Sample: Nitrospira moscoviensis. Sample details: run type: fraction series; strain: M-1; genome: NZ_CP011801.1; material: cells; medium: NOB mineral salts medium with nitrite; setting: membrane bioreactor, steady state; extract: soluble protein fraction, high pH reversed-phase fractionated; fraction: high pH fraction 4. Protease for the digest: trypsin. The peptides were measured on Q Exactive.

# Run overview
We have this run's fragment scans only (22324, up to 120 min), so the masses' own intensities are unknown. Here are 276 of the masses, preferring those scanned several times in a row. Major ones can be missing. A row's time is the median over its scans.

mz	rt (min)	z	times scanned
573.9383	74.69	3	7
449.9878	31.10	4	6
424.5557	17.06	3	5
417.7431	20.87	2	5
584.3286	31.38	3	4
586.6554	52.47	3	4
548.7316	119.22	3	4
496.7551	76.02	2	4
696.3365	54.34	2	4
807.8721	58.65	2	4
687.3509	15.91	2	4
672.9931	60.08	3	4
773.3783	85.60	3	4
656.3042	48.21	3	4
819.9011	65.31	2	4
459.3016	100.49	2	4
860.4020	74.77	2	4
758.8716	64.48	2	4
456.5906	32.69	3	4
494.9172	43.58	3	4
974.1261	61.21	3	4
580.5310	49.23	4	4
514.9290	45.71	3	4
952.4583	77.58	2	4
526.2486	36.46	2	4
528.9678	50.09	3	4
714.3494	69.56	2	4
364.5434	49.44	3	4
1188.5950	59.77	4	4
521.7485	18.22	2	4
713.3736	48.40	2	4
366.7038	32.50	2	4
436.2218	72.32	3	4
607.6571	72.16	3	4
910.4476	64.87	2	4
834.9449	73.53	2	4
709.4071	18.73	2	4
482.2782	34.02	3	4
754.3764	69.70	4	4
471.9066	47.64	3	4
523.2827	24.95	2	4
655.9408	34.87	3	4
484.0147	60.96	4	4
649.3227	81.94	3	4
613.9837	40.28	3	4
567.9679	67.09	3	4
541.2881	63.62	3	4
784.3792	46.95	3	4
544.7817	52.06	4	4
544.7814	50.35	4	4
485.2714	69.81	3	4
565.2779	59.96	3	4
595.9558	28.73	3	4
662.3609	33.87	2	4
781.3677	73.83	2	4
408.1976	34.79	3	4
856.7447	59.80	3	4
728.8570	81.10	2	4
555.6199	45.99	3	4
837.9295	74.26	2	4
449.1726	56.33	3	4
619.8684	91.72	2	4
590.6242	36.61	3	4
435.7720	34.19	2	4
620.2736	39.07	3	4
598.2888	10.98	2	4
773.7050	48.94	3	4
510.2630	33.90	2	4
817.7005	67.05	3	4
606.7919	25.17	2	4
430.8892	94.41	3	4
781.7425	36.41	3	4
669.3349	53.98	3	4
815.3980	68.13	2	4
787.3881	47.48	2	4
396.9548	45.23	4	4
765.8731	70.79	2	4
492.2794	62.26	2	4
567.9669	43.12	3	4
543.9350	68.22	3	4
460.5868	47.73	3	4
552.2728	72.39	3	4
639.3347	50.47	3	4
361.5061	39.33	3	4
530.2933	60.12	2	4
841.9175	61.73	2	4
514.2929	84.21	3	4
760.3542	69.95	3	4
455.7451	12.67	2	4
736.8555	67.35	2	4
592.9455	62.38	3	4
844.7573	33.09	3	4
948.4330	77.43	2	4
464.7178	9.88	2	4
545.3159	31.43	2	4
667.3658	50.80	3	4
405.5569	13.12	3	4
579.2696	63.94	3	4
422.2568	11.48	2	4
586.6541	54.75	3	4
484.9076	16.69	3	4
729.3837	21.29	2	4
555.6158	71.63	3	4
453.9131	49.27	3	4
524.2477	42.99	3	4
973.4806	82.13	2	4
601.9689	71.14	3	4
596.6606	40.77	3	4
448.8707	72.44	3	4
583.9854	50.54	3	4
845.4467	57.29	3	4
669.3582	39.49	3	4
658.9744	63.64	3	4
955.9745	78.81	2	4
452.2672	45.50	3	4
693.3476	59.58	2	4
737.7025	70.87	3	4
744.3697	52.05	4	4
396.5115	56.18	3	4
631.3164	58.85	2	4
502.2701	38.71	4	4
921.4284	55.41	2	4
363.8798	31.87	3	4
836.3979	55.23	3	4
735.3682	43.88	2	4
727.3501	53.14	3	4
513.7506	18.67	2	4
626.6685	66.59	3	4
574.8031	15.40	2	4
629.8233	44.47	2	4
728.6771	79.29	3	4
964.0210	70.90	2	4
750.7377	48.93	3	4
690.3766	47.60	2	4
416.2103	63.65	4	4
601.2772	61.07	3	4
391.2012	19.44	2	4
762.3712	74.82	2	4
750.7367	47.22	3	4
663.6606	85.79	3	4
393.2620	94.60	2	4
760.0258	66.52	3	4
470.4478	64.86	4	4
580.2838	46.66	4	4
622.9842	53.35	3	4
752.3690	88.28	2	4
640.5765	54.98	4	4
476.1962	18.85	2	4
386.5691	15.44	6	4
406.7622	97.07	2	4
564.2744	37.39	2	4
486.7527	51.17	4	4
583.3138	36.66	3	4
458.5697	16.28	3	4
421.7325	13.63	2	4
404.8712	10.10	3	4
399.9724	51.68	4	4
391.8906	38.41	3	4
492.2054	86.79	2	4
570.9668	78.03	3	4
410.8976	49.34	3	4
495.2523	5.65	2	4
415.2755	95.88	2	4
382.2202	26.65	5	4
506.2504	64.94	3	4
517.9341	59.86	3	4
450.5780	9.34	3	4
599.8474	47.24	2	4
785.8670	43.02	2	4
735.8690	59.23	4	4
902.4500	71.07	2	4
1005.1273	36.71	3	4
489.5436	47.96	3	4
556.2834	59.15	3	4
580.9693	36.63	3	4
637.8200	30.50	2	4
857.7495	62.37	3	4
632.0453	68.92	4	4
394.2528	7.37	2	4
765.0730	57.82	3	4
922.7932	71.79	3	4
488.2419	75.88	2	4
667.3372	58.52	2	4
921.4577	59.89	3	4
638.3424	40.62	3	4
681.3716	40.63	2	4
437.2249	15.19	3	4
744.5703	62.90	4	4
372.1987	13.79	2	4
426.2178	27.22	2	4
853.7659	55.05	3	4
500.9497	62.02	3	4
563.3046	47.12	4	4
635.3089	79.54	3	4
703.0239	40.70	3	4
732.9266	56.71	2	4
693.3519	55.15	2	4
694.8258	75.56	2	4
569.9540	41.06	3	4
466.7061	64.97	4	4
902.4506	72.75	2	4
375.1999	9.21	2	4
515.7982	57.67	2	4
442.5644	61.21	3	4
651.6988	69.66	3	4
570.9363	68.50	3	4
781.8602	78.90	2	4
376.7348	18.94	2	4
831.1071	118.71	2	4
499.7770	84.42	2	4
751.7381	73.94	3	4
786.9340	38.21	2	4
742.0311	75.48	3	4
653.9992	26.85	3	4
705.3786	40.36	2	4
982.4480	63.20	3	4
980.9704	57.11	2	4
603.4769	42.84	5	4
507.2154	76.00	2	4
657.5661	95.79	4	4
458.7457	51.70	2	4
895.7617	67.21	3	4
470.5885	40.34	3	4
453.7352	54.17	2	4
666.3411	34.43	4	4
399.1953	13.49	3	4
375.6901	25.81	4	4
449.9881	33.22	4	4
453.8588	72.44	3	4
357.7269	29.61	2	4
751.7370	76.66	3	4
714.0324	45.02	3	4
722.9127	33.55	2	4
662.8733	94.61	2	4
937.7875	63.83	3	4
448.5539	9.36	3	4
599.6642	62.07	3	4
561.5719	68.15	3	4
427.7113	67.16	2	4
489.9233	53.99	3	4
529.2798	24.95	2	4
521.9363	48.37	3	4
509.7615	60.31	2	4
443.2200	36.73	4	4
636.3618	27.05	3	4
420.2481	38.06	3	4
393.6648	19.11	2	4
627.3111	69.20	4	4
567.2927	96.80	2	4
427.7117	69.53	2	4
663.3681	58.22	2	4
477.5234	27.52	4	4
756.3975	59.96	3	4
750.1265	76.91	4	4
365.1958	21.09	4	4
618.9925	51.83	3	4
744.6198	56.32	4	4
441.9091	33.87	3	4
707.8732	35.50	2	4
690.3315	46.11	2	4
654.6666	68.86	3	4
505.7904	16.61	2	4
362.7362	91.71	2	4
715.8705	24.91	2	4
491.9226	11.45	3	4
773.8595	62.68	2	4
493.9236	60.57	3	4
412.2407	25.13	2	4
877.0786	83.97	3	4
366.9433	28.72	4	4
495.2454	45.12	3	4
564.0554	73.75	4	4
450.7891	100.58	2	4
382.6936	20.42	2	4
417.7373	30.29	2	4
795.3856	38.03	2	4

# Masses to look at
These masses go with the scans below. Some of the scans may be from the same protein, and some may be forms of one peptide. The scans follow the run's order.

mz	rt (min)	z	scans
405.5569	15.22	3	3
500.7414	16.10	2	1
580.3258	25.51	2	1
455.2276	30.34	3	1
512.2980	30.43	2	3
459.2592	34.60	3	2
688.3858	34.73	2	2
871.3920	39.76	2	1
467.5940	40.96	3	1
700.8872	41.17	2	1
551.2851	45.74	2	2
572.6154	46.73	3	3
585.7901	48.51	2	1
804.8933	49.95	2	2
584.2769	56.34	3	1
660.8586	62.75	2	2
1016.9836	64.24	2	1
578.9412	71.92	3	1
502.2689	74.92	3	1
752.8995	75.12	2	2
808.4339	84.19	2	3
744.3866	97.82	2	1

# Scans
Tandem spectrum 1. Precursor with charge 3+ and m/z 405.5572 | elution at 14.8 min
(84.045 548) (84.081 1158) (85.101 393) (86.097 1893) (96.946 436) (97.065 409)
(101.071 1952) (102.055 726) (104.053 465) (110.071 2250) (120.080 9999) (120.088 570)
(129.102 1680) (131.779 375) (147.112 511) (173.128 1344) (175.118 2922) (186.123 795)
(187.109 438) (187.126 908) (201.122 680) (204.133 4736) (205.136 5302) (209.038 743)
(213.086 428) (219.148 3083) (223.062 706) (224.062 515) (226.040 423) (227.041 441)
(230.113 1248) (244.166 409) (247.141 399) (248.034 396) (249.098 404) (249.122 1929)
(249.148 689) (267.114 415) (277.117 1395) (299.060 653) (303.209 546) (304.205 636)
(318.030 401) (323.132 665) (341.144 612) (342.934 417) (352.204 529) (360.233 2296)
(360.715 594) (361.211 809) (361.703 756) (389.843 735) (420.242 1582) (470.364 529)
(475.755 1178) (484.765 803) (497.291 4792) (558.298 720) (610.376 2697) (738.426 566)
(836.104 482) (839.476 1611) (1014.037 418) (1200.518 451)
Fragment ions:
ion	m/z
imm F	120.080
y4	497.291
a2	219.148
y1	175.118
y5	610.376
y3	360.233
imm H	110.071
imm Q	101.071
internal-FE-28	249.122
imm L/I	86.097
y7	839.476
y7^2+	420.242
internal-FE	277.117
internal-TQ	230.113
y8-18^2+	475.755
imm K-17	84.081
y6-17^2+	361.211
y8^2+	484.765
internal-GK	186.123
imm E	102.055
y9^2+	558.298
y4^2+	249.148
y6	738.426
imm E-18	84.045
y2	303.209
b2	247.141
Sequences that fit:
  VFETQIHGKR [99%]
Protein: Putative Nitrite oxidoreductase, beta subunit (NITMOv2_4533, A0A0K2GJX9)

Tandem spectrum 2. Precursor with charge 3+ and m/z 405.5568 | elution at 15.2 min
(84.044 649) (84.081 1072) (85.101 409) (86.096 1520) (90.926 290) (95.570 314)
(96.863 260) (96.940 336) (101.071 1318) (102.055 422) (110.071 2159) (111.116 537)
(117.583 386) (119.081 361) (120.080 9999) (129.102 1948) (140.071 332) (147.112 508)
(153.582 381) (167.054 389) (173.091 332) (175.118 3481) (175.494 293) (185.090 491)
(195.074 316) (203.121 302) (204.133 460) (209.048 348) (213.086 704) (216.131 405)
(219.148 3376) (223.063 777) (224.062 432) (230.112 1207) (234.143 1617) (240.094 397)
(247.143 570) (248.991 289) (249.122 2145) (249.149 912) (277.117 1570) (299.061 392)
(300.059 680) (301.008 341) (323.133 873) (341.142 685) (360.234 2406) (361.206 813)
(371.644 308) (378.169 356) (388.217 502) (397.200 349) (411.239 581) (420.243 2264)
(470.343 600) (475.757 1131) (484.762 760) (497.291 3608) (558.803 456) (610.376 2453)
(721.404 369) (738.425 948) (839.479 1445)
Same precursor as scan 1 and at about the same time. Shared peaks include that scan's y3, y4, y4^2+, y5, y6, y7, y7^2+ and y8^2+.
Fragment ions:
ion	m/z
imm F	120.080
y4	497.291
y1	175.118
a2	219.148
y5	610.376
y3	360.234
y7^2+	420.243
imm H	110.071
internal-FE-28	249.122
internal-FE	277.117
imm L/I	86.096
y7	839.479
imm Q	101.071
internal-TQ	230.112
y8-18^2+	475.757
imm K-17	84.081
y6	738.425
y4^2+	249.149
y6-17^2+	361.206
y8^2+	484.762
imm E-18	84.044
y7-18^2+	411.239
b2	247.143
imm E	102.055
y6-17	721.404
Sequences that fit:
  VFETQIHGKR [99%]
Protein: Putative Nitrite oxidoreductase, beta subunit (NITMOv2_4533, A0A0K2GJX9)

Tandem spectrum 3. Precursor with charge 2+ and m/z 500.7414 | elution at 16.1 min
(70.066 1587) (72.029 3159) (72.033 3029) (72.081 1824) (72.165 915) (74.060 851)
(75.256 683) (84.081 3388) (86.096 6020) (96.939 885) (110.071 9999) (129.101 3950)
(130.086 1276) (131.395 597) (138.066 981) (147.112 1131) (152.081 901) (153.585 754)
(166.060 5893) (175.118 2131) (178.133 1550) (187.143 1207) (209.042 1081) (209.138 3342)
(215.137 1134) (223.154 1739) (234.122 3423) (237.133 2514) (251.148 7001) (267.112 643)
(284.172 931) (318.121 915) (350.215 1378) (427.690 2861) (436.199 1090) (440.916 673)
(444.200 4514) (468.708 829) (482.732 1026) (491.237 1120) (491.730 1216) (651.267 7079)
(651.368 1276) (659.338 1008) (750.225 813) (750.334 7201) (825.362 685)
Fragment ions:
ion	m/z
imm H	110.071
y6	750.334
y5	651.267
b2	251.148
imm L/I	86.096
y7^2+	444.200
internal-HV-28	209.138
internal-HV	237.133
y1	175.118
imm V	72.081
a2	223.154
b3	350.215
y4	491.237
y2-17	318.121
Sequences that fit:
  IHVC[Carbamidomethyl]GVC[Carbamidomethyl]R [99%]
Protein: alcohol dehydrogenase (adh, A0A0K2GJZ1)

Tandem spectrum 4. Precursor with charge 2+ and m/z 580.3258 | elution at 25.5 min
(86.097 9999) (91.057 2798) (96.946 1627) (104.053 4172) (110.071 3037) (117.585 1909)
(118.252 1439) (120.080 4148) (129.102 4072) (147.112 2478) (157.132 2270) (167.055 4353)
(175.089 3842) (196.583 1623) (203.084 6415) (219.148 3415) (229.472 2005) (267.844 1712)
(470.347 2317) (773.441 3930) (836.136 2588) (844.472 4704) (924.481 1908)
Fragment ions:
ion	m/z
imm L/I	86.097
b2	203.084
y8	844.472
imm M	104.053
y1-18	129.102
y7	773.441
a2	175.089
y1	147.112
Sequences that fit:
  MAIAANIAEKK [90%]
Protein: YncE family protein (NITMOv2_4499, A0A0K2GIT7)

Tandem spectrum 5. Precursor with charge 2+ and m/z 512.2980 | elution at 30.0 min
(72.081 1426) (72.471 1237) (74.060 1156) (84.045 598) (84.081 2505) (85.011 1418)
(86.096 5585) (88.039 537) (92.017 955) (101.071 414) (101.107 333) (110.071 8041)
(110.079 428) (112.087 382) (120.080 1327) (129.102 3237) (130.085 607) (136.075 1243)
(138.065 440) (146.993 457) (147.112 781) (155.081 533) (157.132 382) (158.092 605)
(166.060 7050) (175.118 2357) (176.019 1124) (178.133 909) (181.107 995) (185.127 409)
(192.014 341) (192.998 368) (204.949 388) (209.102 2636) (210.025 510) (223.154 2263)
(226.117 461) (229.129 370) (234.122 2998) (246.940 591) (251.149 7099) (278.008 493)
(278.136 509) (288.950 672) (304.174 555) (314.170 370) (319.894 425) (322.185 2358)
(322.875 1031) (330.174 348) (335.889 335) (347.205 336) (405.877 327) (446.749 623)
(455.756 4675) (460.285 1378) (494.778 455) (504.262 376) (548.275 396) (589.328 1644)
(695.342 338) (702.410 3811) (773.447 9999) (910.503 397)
Fragment ions:
ion	m/z
y7	773.447
imm H	110.071
b2	251.149
imm L/I	86.096
y8^2+	455.756
y6	702.410
internal-HA	209.102
b3	322.185
y1	175.118
a2	223.154
y5	589.328
y4	460.285
imm T	74.060
internal-HA-28	181.107
y8-18^2+	446.749
y1-17	158.092
imm E-18	84.045
b3-18	304.174
internal-AL	185.127
y8	910.503
internal-AL-28	157.132
imm R-17	112.087
y2-17	229.129
internal-ALE	314.170
y3-17	330.174
y3	347.205
Sequences that fit:
  IHALELTAR [99%]
Protein: BolA-like protein (NITMOv2_4089, A0A0K2GHR8)

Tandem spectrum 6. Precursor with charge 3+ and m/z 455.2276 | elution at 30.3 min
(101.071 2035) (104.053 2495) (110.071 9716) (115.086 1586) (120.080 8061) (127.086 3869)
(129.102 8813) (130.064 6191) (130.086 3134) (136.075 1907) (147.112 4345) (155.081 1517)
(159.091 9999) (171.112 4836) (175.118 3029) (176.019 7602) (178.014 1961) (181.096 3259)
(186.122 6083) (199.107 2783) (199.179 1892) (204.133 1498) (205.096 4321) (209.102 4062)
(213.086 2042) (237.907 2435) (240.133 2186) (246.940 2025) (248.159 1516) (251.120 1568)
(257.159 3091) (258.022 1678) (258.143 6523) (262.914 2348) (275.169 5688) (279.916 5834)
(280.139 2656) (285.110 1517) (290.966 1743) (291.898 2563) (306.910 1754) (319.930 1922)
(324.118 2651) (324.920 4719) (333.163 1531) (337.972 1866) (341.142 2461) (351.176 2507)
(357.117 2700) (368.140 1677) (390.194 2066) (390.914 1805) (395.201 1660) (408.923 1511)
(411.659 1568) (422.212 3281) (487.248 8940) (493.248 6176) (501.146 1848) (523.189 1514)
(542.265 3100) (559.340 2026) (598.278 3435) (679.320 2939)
Fragment ions:
ion	m/z
imm W	159.091
imm H	110.071
y4	487.248
y1-18	129.102
y2-17	258.143
b5	493.248
a2	186.122
y2	275.169
y1	147.112
b4	422.212
y1-17	130.086
y2-18	257.159
b6	679.320
internal-HAA	280.139
b3	351.176
internal-PDQ	341.142
y3	390.194
imm Q	101.071
b3-18	333.163
Sequences that fit:
  NVHAAWPTPDQK [99%]
Protein: YncE family protein (NITMOv2_4499, A0A0K2GIT7)

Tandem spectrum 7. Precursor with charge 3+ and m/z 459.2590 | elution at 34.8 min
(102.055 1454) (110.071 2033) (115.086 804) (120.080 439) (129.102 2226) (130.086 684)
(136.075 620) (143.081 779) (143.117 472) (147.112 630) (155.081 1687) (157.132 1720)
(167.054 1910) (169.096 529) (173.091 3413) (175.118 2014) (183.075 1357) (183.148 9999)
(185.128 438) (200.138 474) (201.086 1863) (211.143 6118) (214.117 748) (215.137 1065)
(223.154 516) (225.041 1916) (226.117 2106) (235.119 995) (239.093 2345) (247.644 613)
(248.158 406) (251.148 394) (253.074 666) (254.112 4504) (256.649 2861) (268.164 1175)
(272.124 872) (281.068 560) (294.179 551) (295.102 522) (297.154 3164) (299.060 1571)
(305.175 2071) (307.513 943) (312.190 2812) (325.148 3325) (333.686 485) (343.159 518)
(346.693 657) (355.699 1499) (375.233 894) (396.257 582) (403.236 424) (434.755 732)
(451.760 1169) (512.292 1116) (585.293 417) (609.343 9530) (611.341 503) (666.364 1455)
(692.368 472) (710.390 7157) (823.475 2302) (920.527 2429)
Fragment ions:
ion	m/z
internal-IP-28	183.148
y5	609.343
y6	710.390
internal-IP	211.143
b3-18	254.112
a2	173.091
b4-18	325.148
y4^2+	256.649
internal-PIT	312.190
y8	920.527
y7	823.475
y5^2+	305.175
imm H	110.071
y1	175.118
b2	201.086
internal-AI-28	157.132
y6^2+	355.699
a1	102.055
b2-18	183.075
y8-18^2+	451.760
y4	512.292
internal-IT	215.137
internal-PH	235.119
y3	375.233
b3	272.124
internal-AA-28	115.086
internal-AA	143.081
internal-AAA	214.117
y6-18^2+	346.693
y4-18^2+	247.644
internal-PIT-18	294.179
b4	343.159
internal-AI	185.128
y7-18^2+	403.236
Sequences that fit:
  EAAAIPITPHTVR [99%]
Protein: alcohol dehydrogenase (adh, A0A0K2GJZ1)

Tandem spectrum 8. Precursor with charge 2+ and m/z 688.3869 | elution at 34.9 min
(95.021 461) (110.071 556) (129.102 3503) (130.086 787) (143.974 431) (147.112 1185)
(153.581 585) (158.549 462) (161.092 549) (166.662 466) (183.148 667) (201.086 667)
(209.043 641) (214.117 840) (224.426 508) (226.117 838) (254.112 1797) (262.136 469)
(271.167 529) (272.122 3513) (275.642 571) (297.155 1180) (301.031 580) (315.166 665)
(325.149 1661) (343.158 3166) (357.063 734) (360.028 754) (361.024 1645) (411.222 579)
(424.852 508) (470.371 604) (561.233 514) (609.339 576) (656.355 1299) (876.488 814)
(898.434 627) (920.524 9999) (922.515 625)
Same neutral mass as scan 7, in a different charge state and at about the same time. Recurring here: that scan's b2, b3, b4, y5 and y8.
Fragment ions:
ion	m/z
y8	920.524
b3	272.122
b4	343.158
b3-18	254.112
b4-18	325.149
internal-AAA	214.117
b2	201.086
a4	315.166
y5	609.339
imm H	110.071
Sequences that fit:
  EAAAIPITPHTVR [90%]
Protein: alcohol dehydrogenase (adh, A0A0K2GJZ1)

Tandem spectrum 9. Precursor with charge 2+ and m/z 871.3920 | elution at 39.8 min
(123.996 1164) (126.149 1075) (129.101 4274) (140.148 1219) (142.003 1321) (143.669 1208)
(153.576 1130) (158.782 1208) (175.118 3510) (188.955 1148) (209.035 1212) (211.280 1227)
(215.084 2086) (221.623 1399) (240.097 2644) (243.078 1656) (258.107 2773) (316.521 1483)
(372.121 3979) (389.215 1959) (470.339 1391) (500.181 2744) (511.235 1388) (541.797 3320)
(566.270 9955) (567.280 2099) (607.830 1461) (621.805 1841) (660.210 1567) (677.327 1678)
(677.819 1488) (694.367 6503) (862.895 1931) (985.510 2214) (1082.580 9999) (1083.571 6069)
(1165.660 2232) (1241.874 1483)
Fragment ions:
ion	m/z
y8	1082.580
y4	566.270
y5	694.367
b3	372.121
y1	175.118
y8^2+	541.797
internal-EQ	258.107
b4	500.181
internal-EQ-18	240.097
y7	985.510
a2	215.084
internal-PYK	389.215
y9^2+	621.805
y10-17^2+	677.327
b2	243.078
b5	660.210
Sequences that fit:
  C[Pyro-carbamidomethyl]VEQC[Carbamidomethyl]PYKKPMYR [75%]
Protein: Putative Nitrite oxidoreductase, beta subunit (NITMOv2_4533, A0A0K2GJX9), if the peptide is right

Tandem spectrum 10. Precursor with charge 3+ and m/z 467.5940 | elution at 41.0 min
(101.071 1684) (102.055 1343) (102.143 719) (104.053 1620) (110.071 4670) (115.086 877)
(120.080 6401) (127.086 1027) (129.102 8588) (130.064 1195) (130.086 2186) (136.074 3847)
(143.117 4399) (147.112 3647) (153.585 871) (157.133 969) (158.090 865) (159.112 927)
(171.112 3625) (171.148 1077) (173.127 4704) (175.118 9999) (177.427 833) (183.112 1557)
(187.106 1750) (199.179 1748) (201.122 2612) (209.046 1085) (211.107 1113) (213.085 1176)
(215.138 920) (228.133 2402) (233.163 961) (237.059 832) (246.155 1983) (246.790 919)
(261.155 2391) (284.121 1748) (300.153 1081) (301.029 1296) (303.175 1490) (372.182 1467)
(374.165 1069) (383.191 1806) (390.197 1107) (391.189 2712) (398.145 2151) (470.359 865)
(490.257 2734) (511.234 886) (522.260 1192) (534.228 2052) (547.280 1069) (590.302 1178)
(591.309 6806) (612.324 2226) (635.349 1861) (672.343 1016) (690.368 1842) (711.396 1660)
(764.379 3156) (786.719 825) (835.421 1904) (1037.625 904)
Fragment ions:
ion	m/z
y1	175.118
y5	591.309
y4	490.257
y3	391.189
b6	612.324
y6	690.368
internal-PDAV	383.191
internal-PDA	284.121
b7	711.396
y3-17	374.165
y1-17	158.090
Sequences that fit:
  KSLPDAVVTVTDR [99%]
Protein: BolA-like protein (NITMOv2_4089, A0A0K2GHR8)

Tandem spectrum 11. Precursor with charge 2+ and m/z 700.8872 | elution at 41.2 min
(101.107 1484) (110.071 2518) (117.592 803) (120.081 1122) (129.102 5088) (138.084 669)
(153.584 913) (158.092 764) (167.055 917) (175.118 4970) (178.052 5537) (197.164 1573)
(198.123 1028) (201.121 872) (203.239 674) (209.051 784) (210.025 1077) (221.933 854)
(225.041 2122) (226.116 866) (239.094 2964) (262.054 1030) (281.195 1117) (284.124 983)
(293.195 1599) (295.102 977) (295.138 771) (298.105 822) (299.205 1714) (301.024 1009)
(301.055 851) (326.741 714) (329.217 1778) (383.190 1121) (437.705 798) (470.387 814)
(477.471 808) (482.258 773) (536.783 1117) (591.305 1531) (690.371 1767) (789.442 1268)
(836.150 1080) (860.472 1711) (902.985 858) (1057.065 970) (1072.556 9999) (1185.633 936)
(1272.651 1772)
Same neutral mass as scan 10, in a different charge state and at about the same time. Recurring here: that scan's y1, y5 and y6.
Fragment ions:
ion	m/z
y10	1072.556
y1	175.118
b3	329.217
y6	690.371
y8	860.472
y5	591.305
a1	101.107
y7	789.442
internal-PDAV	383.190
y10^2+	536.783
b2-18	198.123
internal-PDA	284.124
y11	1185.633
internal-PDAVV	482.258
y1-17	158.092
Sequences that fit:
  KSLPDAVVTVTDR [99%]
Protein: BolA-like protein (NITMOv2_4089, A0A0K2GHR8)

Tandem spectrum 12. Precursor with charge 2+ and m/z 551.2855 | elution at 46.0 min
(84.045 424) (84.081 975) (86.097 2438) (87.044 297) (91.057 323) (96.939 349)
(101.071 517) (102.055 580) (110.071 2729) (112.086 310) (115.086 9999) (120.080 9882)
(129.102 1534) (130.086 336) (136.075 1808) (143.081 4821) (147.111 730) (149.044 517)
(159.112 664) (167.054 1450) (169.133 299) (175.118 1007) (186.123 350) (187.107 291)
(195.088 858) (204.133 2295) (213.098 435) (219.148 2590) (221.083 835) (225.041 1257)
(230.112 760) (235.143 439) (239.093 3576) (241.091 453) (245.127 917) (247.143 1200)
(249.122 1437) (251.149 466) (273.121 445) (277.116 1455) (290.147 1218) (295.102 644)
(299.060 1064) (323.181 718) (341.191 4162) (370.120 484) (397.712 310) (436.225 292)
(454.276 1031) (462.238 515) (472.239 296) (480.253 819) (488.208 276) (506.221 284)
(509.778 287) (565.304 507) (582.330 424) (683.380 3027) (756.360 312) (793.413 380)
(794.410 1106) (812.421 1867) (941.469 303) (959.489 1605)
Fragment ions:
ion	m/z
a1	115.086
imm F	120.080
b1	143.081
y3	341.191
y6	683.380
imm H	110.071
imm L/I	86.097
y2	204.133
y7	812.421
y8	959.489
y1-18	129.102
internal-FE	277.116
internal-FE-28	249.122
b2	290.147
y7-18	794.410
y4	454.276
imm K-17	84.081
internal-HG	195.088
y8^2+	480.253
internal-TQ	230.112
y1	147.111
y3-18	323.181
imm E	102.055
imm Q	101.071
y5-17	565.304
internal-IH	251.149
imm E-18	84.045
y5	582.330
y2-18	186.123
y1-17	130.086
y7-18^2+	397.712
internal-ETQI	472.239
internal-QIHG	436.225
y2-17	187.107
internal-FETQ	506.221
Sequences that fit:
  [Carbamyl]-VFETQIHGK [85%]
Protein: Putative Nitrite oxidoreductase, beta subunit (NITMOv2_4533, A0A0K2GJX9)

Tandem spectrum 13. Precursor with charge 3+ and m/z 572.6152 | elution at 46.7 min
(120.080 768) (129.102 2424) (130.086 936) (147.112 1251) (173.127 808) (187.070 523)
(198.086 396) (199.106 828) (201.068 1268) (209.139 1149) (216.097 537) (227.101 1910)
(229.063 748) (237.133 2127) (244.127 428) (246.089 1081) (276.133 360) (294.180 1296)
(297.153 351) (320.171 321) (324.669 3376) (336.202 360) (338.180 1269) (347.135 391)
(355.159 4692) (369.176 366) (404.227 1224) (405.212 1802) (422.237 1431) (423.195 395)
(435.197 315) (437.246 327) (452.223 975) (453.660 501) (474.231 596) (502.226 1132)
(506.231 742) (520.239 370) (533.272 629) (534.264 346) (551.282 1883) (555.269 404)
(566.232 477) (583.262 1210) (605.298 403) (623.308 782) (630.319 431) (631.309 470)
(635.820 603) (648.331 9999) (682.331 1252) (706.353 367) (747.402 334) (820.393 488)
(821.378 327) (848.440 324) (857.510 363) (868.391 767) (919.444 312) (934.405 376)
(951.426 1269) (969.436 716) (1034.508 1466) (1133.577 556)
Fragment ions:
ion	m/z
y5	648.331
internal-PEQ	355.159
y5^2+	324.669
y1-18	129.102
internal-VH	237.133
internal-PE	227.101
y4	551.282
y3-17	405.212
y9	1034.508
y3	422.237
y2	294.180
internal-TVH	338.180
b9-18	951.426
b6	682.331
y1	147.112
y3-18	404.227
b5	583.262
internal-VH-28	209.139
internal-PEQF	502.226
b2	246.089
internal-NTVH	452.223
y1-17	130.086
internal-PE-28	199.106
imm F	120.080
b8	868.391
b2-17	229.063
b9	969.436
y4-18	533.272
y11^2+	635.820
y10	1133.577
internal-NT	216.097
internal-GE	187.070
b5-17	566.232
y5-17	631.309
y5-18	630.319
a5	555.269
internal-NT-18	198.086
internal-HVGE	423.195
b3	347.135
internal-QF	276.133
internal-VHV	336.202
y6	747.402
internal-TVHV	437.246
y7	848.440
internal-TVH-18	320.171
Sequences that fit:
  MNTVHVGETVPEQFK [99%]
Protein: Bacterioferritin (bfrB, A0A0K2G8K8)

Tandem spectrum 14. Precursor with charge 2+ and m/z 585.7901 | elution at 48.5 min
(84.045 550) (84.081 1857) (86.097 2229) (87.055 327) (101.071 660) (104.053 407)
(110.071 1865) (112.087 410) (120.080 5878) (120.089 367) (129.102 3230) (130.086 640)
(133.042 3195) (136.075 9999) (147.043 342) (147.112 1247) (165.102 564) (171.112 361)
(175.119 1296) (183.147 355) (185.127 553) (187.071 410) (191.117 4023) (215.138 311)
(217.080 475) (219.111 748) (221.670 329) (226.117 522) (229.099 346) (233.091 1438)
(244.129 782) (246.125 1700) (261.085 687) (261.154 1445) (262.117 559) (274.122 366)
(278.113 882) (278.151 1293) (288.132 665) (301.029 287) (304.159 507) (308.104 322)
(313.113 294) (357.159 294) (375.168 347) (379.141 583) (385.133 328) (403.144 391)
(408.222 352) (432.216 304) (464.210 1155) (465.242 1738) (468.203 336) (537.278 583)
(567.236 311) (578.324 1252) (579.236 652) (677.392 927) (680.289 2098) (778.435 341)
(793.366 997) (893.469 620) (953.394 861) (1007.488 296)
Fragment ions:
ion	m/z
imm Y	136.075
imm F	120.080
y1-18	129.102
imm L/I	86.097
imm K-17	84.081
y4	465.242
y2	261.154
y5	578.324
y1	147.112
y6	677.392
b2	278.113
y2-17	244.129
b2-17	261.085
y1-17	130.086
y8	893.469
internal-FN	262.117
internal-DT	217.080
internal-LG	171.112
y3	408.222
y7	778.435
imm N	87.055
Sequences that fit:
  YNDTVLGFNK [99%]
Protein: Putative Nitrite oxidoreductase, beta subunit (NITMOv2_4533, A0A0K2GJX9)

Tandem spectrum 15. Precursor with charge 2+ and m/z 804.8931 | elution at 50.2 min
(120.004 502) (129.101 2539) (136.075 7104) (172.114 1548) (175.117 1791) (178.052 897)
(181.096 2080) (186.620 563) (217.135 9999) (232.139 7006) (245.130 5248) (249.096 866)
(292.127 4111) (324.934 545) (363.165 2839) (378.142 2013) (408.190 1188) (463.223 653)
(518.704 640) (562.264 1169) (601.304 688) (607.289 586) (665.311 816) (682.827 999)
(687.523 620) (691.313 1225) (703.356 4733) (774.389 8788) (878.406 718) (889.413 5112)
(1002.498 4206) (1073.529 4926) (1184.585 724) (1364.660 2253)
Fragment ions:
ion	m/z
a2	217.135
y7	774.389
imm Y	136.075
y2	232.139
b2	245.130
y8	889.413
y10	1073.529
y6	703.356
y9	1002.498
internal-YQ	292.127
internal-YQA	363.165
y12	1364.660
y1	175.117
b3	408.190
y12^2+	682.827
y11-17	1184.585
y11^2+	601.304
b5	607.289
Sequences that fit:
  MIYQALDAPMKDGR [99%]
Protein: BolA-like protein (NITMOv2_4089, A0A0K2GHR8)

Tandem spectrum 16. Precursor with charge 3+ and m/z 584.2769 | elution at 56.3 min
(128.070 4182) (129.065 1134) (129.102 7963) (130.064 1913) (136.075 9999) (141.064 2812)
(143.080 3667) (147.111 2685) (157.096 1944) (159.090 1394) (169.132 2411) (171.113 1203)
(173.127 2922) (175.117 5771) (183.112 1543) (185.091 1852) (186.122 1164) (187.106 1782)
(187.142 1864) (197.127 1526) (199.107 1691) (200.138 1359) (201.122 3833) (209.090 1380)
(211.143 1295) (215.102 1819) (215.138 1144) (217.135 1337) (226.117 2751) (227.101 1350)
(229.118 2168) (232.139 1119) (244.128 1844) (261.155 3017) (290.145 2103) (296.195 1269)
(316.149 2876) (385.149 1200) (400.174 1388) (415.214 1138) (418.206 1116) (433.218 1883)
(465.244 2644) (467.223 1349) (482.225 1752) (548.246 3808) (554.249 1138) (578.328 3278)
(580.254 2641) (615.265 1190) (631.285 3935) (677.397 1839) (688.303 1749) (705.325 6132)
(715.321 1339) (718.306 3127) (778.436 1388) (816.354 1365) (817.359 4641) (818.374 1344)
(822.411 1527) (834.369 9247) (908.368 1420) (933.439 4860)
Fragment ions: no assignments
Sequences that fit: unassigned
Seems to contain ions of: RFEM[Oxidation]YNDTVLGFNK, 3+, precursor 583.94. Ions: y1 147.111, y2 261.155, b3 433.218, y4 465.244, y5 578.328, b4 580.254, y6 677.397

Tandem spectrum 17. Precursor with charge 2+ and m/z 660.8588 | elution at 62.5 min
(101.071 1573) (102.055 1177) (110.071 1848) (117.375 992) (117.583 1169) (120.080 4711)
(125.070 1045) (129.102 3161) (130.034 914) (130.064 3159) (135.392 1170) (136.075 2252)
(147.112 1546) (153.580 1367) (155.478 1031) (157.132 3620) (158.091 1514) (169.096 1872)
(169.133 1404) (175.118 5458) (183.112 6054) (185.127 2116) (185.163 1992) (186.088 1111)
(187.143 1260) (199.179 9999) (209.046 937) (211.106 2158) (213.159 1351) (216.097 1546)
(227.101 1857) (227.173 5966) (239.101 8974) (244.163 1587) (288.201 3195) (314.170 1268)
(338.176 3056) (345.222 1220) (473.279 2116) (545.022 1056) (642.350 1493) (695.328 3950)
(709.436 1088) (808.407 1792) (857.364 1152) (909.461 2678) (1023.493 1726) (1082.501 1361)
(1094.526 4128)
Fragment ions:
ion	m/z
a2	199.179
b2	227.173
y1	175.118
y9	1094.526
y5	695.328
y2	338.176
y7	909.461
imm Y	136.075
y6	808.407
y8	1023.493
y1-17	158.091
imm E	102.055
Sequences that fit:
  LLANTIVEEYR [99%]
Protein: Phosphoribosylformylglycinamidine synthase subunit PurS (purS, A0A0K2GAV8)

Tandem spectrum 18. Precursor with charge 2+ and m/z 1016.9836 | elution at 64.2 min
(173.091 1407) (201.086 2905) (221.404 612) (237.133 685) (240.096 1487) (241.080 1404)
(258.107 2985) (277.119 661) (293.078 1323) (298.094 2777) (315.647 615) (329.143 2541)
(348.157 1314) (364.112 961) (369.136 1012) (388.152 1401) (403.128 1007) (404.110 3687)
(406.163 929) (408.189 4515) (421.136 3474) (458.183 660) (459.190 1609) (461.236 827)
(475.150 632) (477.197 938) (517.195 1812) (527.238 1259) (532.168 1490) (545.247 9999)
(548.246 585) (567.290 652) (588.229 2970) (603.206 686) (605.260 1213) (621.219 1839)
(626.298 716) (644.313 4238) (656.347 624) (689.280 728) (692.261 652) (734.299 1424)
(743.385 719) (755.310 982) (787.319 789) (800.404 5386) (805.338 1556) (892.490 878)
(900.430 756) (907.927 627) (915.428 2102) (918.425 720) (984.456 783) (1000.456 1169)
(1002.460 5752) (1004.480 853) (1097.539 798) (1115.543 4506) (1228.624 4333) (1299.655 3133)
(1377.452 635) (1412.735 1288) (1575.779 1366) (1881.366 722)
Fragment ions:
ion	m/z
y4	545.247
y9	1002.460
y7	800.404
y3	408.189
y10	1115.543
y11	1228.624
y5	644.313
internal-QEM[Dioxidation]	421.136
y12	1299.655
internal-EQ	258.107
b2	201.086
internal-HC[Carbamidomethyl]	298.094
b3	329.143
y8	915.428
b5	621.219
b7	805.338
internal-EQ-18	240.096
b6	734.299
a2	173.091
internal-EM[Dioxidation]L-18	388.152
y14	1575.779
internal-EM[Dioxidation]	293.078
internal-M[Dioxidation]LA	348.157
y13	1412.735
y4-18	527.238
internal-QEM[Dioxidation]-18	403.128
internal-EM[Dioxidation]LA	477.197
internal-EM[Dioxidation]L	406.163
y10-18	1097.539
b7-18	787.319
y9-18	984.456
b8	918.425
y6	743.385
y5-18	626.298
b5-18	603.206
internal-VH	237.133
internal-M[Dioxidation]L	277.119
b4	458.183
y16-18^2+	907.927
Sequences that fit:
  AEQEM[Dioxidation]LALLSDGVVHC[Carbamidomethyl]TK [90%]
Protein: Bacterioferritin (bfrB, A0A0K2G8K8)

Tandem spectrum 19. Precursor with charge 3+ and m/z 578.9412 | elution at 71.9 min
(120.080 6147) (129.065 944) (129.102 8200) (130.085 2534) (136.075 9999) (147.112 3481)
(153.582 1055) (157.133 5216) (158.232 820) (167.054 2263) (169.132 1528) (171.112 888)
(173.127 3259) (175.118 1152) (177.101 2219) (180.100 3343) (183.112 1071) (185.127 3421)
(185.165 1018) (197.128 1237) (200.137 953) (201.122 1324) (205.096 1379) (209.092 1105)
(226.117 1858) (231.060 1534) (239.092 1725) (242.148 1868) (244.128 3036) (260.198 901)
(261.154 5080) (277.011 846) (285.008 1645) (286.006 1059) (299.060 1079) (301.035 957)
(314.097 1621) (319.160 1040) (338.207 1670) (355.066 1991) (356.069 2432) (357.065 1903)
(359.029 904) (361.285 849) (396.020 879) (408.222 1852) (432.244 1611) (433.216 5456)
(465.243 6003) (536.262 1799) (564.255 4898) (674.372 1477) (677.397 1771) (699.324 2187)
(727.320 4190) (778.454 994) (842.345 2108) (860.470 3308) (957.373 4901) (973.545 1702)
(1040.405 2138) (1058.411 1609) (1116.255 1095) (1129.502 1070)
Compared with scan 14, the neutral mass is about 564.24 Da heavier. The peaks in common include that scan's y1, y2, y3, y4 and y6. Shifted by that mass: that scan's b2 to 842.345 (b6 here).
Fragment ions:
ion	m/z
imm Y	136.075
y1-18	129.102
imm F	120.080
y4	465.243
b3	433.216
y2	261.154
b7	957.373
b4	564.255
b5	727.320
y1	147.112
internal-TV-28	173.127
y2-17	244.128
y1-17	130.085
internal-GF-28	177.101
a5	699.324
b8-18	1040.405
b6	842.345
y3	408.222
a4	536.262
y6	677.397
b8	1058.411
internal-N[Deamidated]D	231.060
internal-GF	205.096
internal-TV	201.122
internal-TV-18	183.112
internal-LG	171.112
Sequences that fit:
  RFEMYN[Deamidated]DTVLGFNK [99%]
Protein: Putative Nitrite oxidoreductase, beta subunit (NITMOv2_4533, A0A0K2GJX9)

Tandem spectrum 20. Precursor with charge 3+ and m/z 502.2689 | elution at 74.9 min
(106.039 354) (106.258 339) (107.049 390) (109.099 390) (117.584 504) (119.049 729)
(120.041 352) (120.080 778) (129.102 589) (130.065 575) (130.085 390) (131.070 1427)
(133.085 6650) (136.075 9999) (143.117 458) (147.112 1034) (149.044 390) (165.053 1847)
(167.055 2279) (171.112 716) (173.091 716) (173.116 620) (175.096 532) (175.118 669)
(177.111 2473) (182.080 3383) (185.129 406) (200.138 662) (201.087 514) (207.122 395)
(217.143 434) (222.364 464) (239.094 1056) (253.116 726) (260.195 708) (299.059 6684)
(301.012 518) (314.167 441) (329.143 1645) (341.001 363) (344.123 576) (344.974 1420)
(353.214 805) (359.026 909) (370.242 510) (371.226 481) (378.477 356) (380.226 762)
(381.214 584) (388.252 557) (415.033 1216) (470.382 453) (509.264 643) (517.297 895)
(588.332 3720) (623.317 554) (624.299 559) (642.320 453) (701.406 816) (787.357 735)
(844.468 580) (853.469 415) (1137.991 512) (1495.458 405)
Fragment ions:
ion	m/z
imm Y	136.075
y5	588.332
internal-AEQ	329.143
y1	147.112
y4	517.297
y6	701.406
b4-18	380.226
b7-17	787.357
y2	260.195
a2	200.138
b5-18	509.264
y1-18	129.102
b4-17	381.214
b6-17	624.299
y3	388.252
b6-18	623.317
y3-18	370.242
y3-17	371.226
internal-LAE	314.167
y1-17	130.085
Sequences that fit:
  QVGLENYLAEQIK [99%]
Protein: Bacterioferritin (bfrB, A0A0K2G8K8)

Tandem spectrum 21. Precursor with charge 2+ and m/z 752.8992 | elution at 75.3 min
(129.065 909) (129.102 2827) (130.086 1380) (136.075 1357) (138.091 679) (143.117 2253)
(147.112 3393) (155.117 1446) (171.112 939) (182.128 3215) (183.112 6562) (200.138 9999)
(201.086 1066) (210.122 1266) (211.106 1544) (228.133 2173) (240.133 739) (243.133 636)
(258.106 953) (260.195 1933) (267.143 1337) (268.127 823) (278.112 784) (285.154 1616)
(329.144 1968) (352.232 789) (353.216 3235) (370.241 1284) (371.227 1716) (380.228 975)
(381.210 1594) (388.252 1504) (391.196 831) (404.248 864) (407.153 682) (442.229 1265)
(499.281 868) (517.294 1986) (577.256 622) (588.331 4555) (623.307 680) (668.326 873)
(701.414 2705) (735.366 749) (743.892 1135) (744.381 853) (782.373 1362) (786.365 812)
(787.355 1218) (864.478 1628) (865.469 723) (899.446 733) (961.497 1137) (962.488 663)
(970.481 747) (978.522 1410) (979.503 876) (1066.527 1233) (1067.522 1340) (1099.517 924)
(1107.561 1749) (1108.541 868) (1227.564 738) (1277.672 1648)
Same neutral mass as scan 20, in a different charge state and at about the same time. Shared peaks include that scan's y1, y2, y3, y4, y5 and y6.
Fragment ions:
ion	m/z
a2	200.138
y5	588.331
y1	147.112
y1-18	129.102
y6	701.414
internal-GL-28	143.117
b2	228.133
y4	517.294
internal-AEQ	329.144
y2	260.195
y9	1107.561
y3-17	371.227
y11	1277.672
y7	864.478
b3	285.154
b4-17	381.210
b2-17	211.106
y3	388.252
y8	978.522
y1-17	130.086
imm Y	136.075
b3-18	267.143
y3-18	370.241
b2-18	210.122
internal-LAEQ	442.229
b7-17	787.355
y8-17	961.497
p-18^2+	743.892
internal-AE	201.086
b4-18	380.228
internal-EQ	258.106
internal-GL	171.112
y4-18	499.281
p-17^2+	744.381
internal-NYL	391.196
b3-17	268.127
internal-NY	278.112
internal-ENY	407.153
b6-18	623.307
internal-LE	243.133
Sequences that fit:
  QVGLENYLAEQIK [99%]
Protein: Bacterioferritin (bfrB, A0A0K2G8K8)

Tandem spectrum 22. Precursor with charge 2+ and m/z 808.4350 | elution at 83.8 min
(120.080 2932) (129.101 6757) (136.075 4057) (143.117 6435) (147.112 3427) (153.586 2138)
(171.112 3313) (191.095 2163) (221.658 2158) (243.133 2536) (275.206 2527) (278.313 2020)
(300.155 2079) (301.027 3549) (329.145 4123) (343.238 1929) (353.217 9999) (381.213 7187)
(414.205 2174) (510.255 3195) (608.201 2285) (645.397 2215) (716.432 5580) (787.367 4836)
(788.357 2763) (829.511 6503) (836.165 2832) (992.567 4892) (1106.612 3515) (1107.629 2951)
Fragment ions:
ion	m/z
a4	353.217
b4	381.213
y1-18	129.101
y7	829.511
internal-GL-28	143.117
y6	716.432
y8	992.567
b7	787.367
internal-AEQ	329.145
imm Y	136.075
y9	1106.612
y1	147.112
internal-GL	171.112
b5	510.255
internal-LE	243.133
y2	275.206
y5	645.397
internal-GLE	300.155
Sequences that fit:
  [Gln->pyro-Glu]-QVGLENYLAEQIKK [99%]
Protein: Bacterioferritin (bfrB, A0A0K2G8K8)

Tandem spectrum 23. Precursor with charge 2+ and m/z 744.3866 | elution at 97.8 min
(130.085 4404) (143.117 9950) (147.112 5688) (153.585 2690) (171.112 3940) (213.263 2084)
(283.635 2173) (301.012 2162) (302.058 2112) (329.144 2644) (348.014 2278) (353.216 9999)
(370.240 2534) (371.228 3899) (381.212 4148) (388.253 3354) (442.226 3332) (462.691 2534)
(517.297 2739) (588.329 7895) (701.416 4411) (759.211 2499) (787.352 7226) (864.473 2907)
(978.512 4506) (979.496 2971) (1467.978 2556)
Relative to scan 21, this peptide measures about 17.03 Da lighter. Shared peaks include scan 21's y1, y3, y4, y5, y6, y7 and y8.
Fragment ions:
ion	m/z
a4	353.216
internal-GL-28	143.117
y5	588.329
b7	787.352
y1	147.112
y8	978.512
y6	701.416
y1-17	130.085
b4	381.212
internal-GL	171.112
y3-17	371.228
y3	388.253
internal-LAEQ	442.226
y7	864.473
y4	517.297
internal-AEQ	329.144
y3-18	370.240
Sequences that fit:
  [Gln->pyro-Glu]-QVGLENYLAEQIK [99%]
Protein: Bacterioferritin (bfrB, A0A0K2G8K8)

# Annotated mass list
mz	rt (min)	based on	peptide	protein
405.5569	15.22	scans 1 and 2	VFETQIHGKR	Putative Nitrite oxidoreductase, beta subunit (A0A0K2GJX9)
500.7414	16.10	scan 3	IHVC[Carbamidomethyl]GVC[Carbamidomethyl]R	adh
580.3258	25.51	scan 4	MAIAANIAEKK	YncE family protein (A0A0K2GIT7)
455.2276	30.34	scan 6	NVHAAWPTPDQK	YncE family protein (A0A0K2GIT7)
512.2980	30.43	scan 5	IHALELTAR	BolA-like protein (A0A0K2GHR8)
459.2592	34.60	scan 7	EAAAIPITPHTVR	adh
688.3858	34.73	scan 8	EAAAIPITPHTVR	adh
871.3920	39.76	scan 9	C[Pyro-carbamidomethyl]VEQC[Carbamidomethyl]PYKKPMYR (uncertain)	Putative Nitrite oxidoreductase, beta subunit (A0A0K2GJX9), if the peptide is right
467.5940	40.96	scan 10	KSLPDAVVTVTDR	BolA-like protein (A0A0K2GHR8)
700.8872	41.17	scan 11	KSLPDAVVTVTDR	BolA-like protein (A0A0K2GHR8)
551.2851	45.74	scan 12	[Carbamyl]-VFETQIHGK	Putative Nitrite oxidoreductase, beta subunit (A0A0K2GJX9)
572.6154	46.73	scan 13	MNTVHVGETVPEQFK	bfrB
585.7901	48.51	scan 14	YNDTVLGFNK	Putative Nitrite oxidoreductase, beta subunit (A0A0K2GJX9)
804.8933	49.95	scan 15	MIYQALDAPMKDGR	BolA-like protein (A0A0K2GHR8)
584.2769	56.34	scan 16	unknown	-
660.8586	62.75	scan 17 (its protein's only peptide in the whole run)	LLANTIVEEYR	purS (rests on one peptide)
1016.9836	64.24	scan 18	AEQEM[Dioxidation]LALLSDGVVHC[Carbamidomethyl]TK	bfrB
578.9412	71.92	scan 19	RFEMYN[Deamidated]DTVLGFNK	Putative Nitrite oxidoreductase, beta subunit (A0A0K2GJX9)
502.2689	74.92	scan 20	QVGLENYLAEQIK	bfrB
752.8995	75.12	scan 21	QVGLENYLAEQIK	bfrB
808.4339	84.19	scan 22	[Gln->pyro-Glu]-QVGLENYLAEQIKK	bfrB
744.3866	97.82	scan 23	[Gln->pyro-Glu]-QVGLENYLAEQIK	bfrB

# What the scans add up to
- Scans 1, 2, 12, 14 and 19: 4 peptides of Putative Nitrite oxidoreductase, beta subunit (NITMOv2_4533, A0A0K2GJX9). These scans cover residues 382-404 of its 429 residues. Scan 9 may belong here too.
- Scans 3, 7 and 8: 2 peptides of alcohol dehydrogenase (adh, A0A0K2GJZ1). These scans cover residues 33-40 and 291-303 of its 329 residues.
- Scans 4 and 6: 2 peptides of YncE family protein (NITMOv2_4499, A0A0K2GIT7). These scans cover residues 129-151 of its 412 residues.
- Scans 5, 10, 11 and 15: 3 peptides of BolA-like protein (NITMOv2_4089, A0A0K2GHR8). These scans cover residues 13-25 and 52-74 of its 79 residues.
- Scans 13, 18, 20, 21, 22 and 23: 4 peptides of Bacterioferritin (bfrB, A0A0K2G8K8). These scans cover residues 74-88, 93-110 and 143-156 of its 158 residues.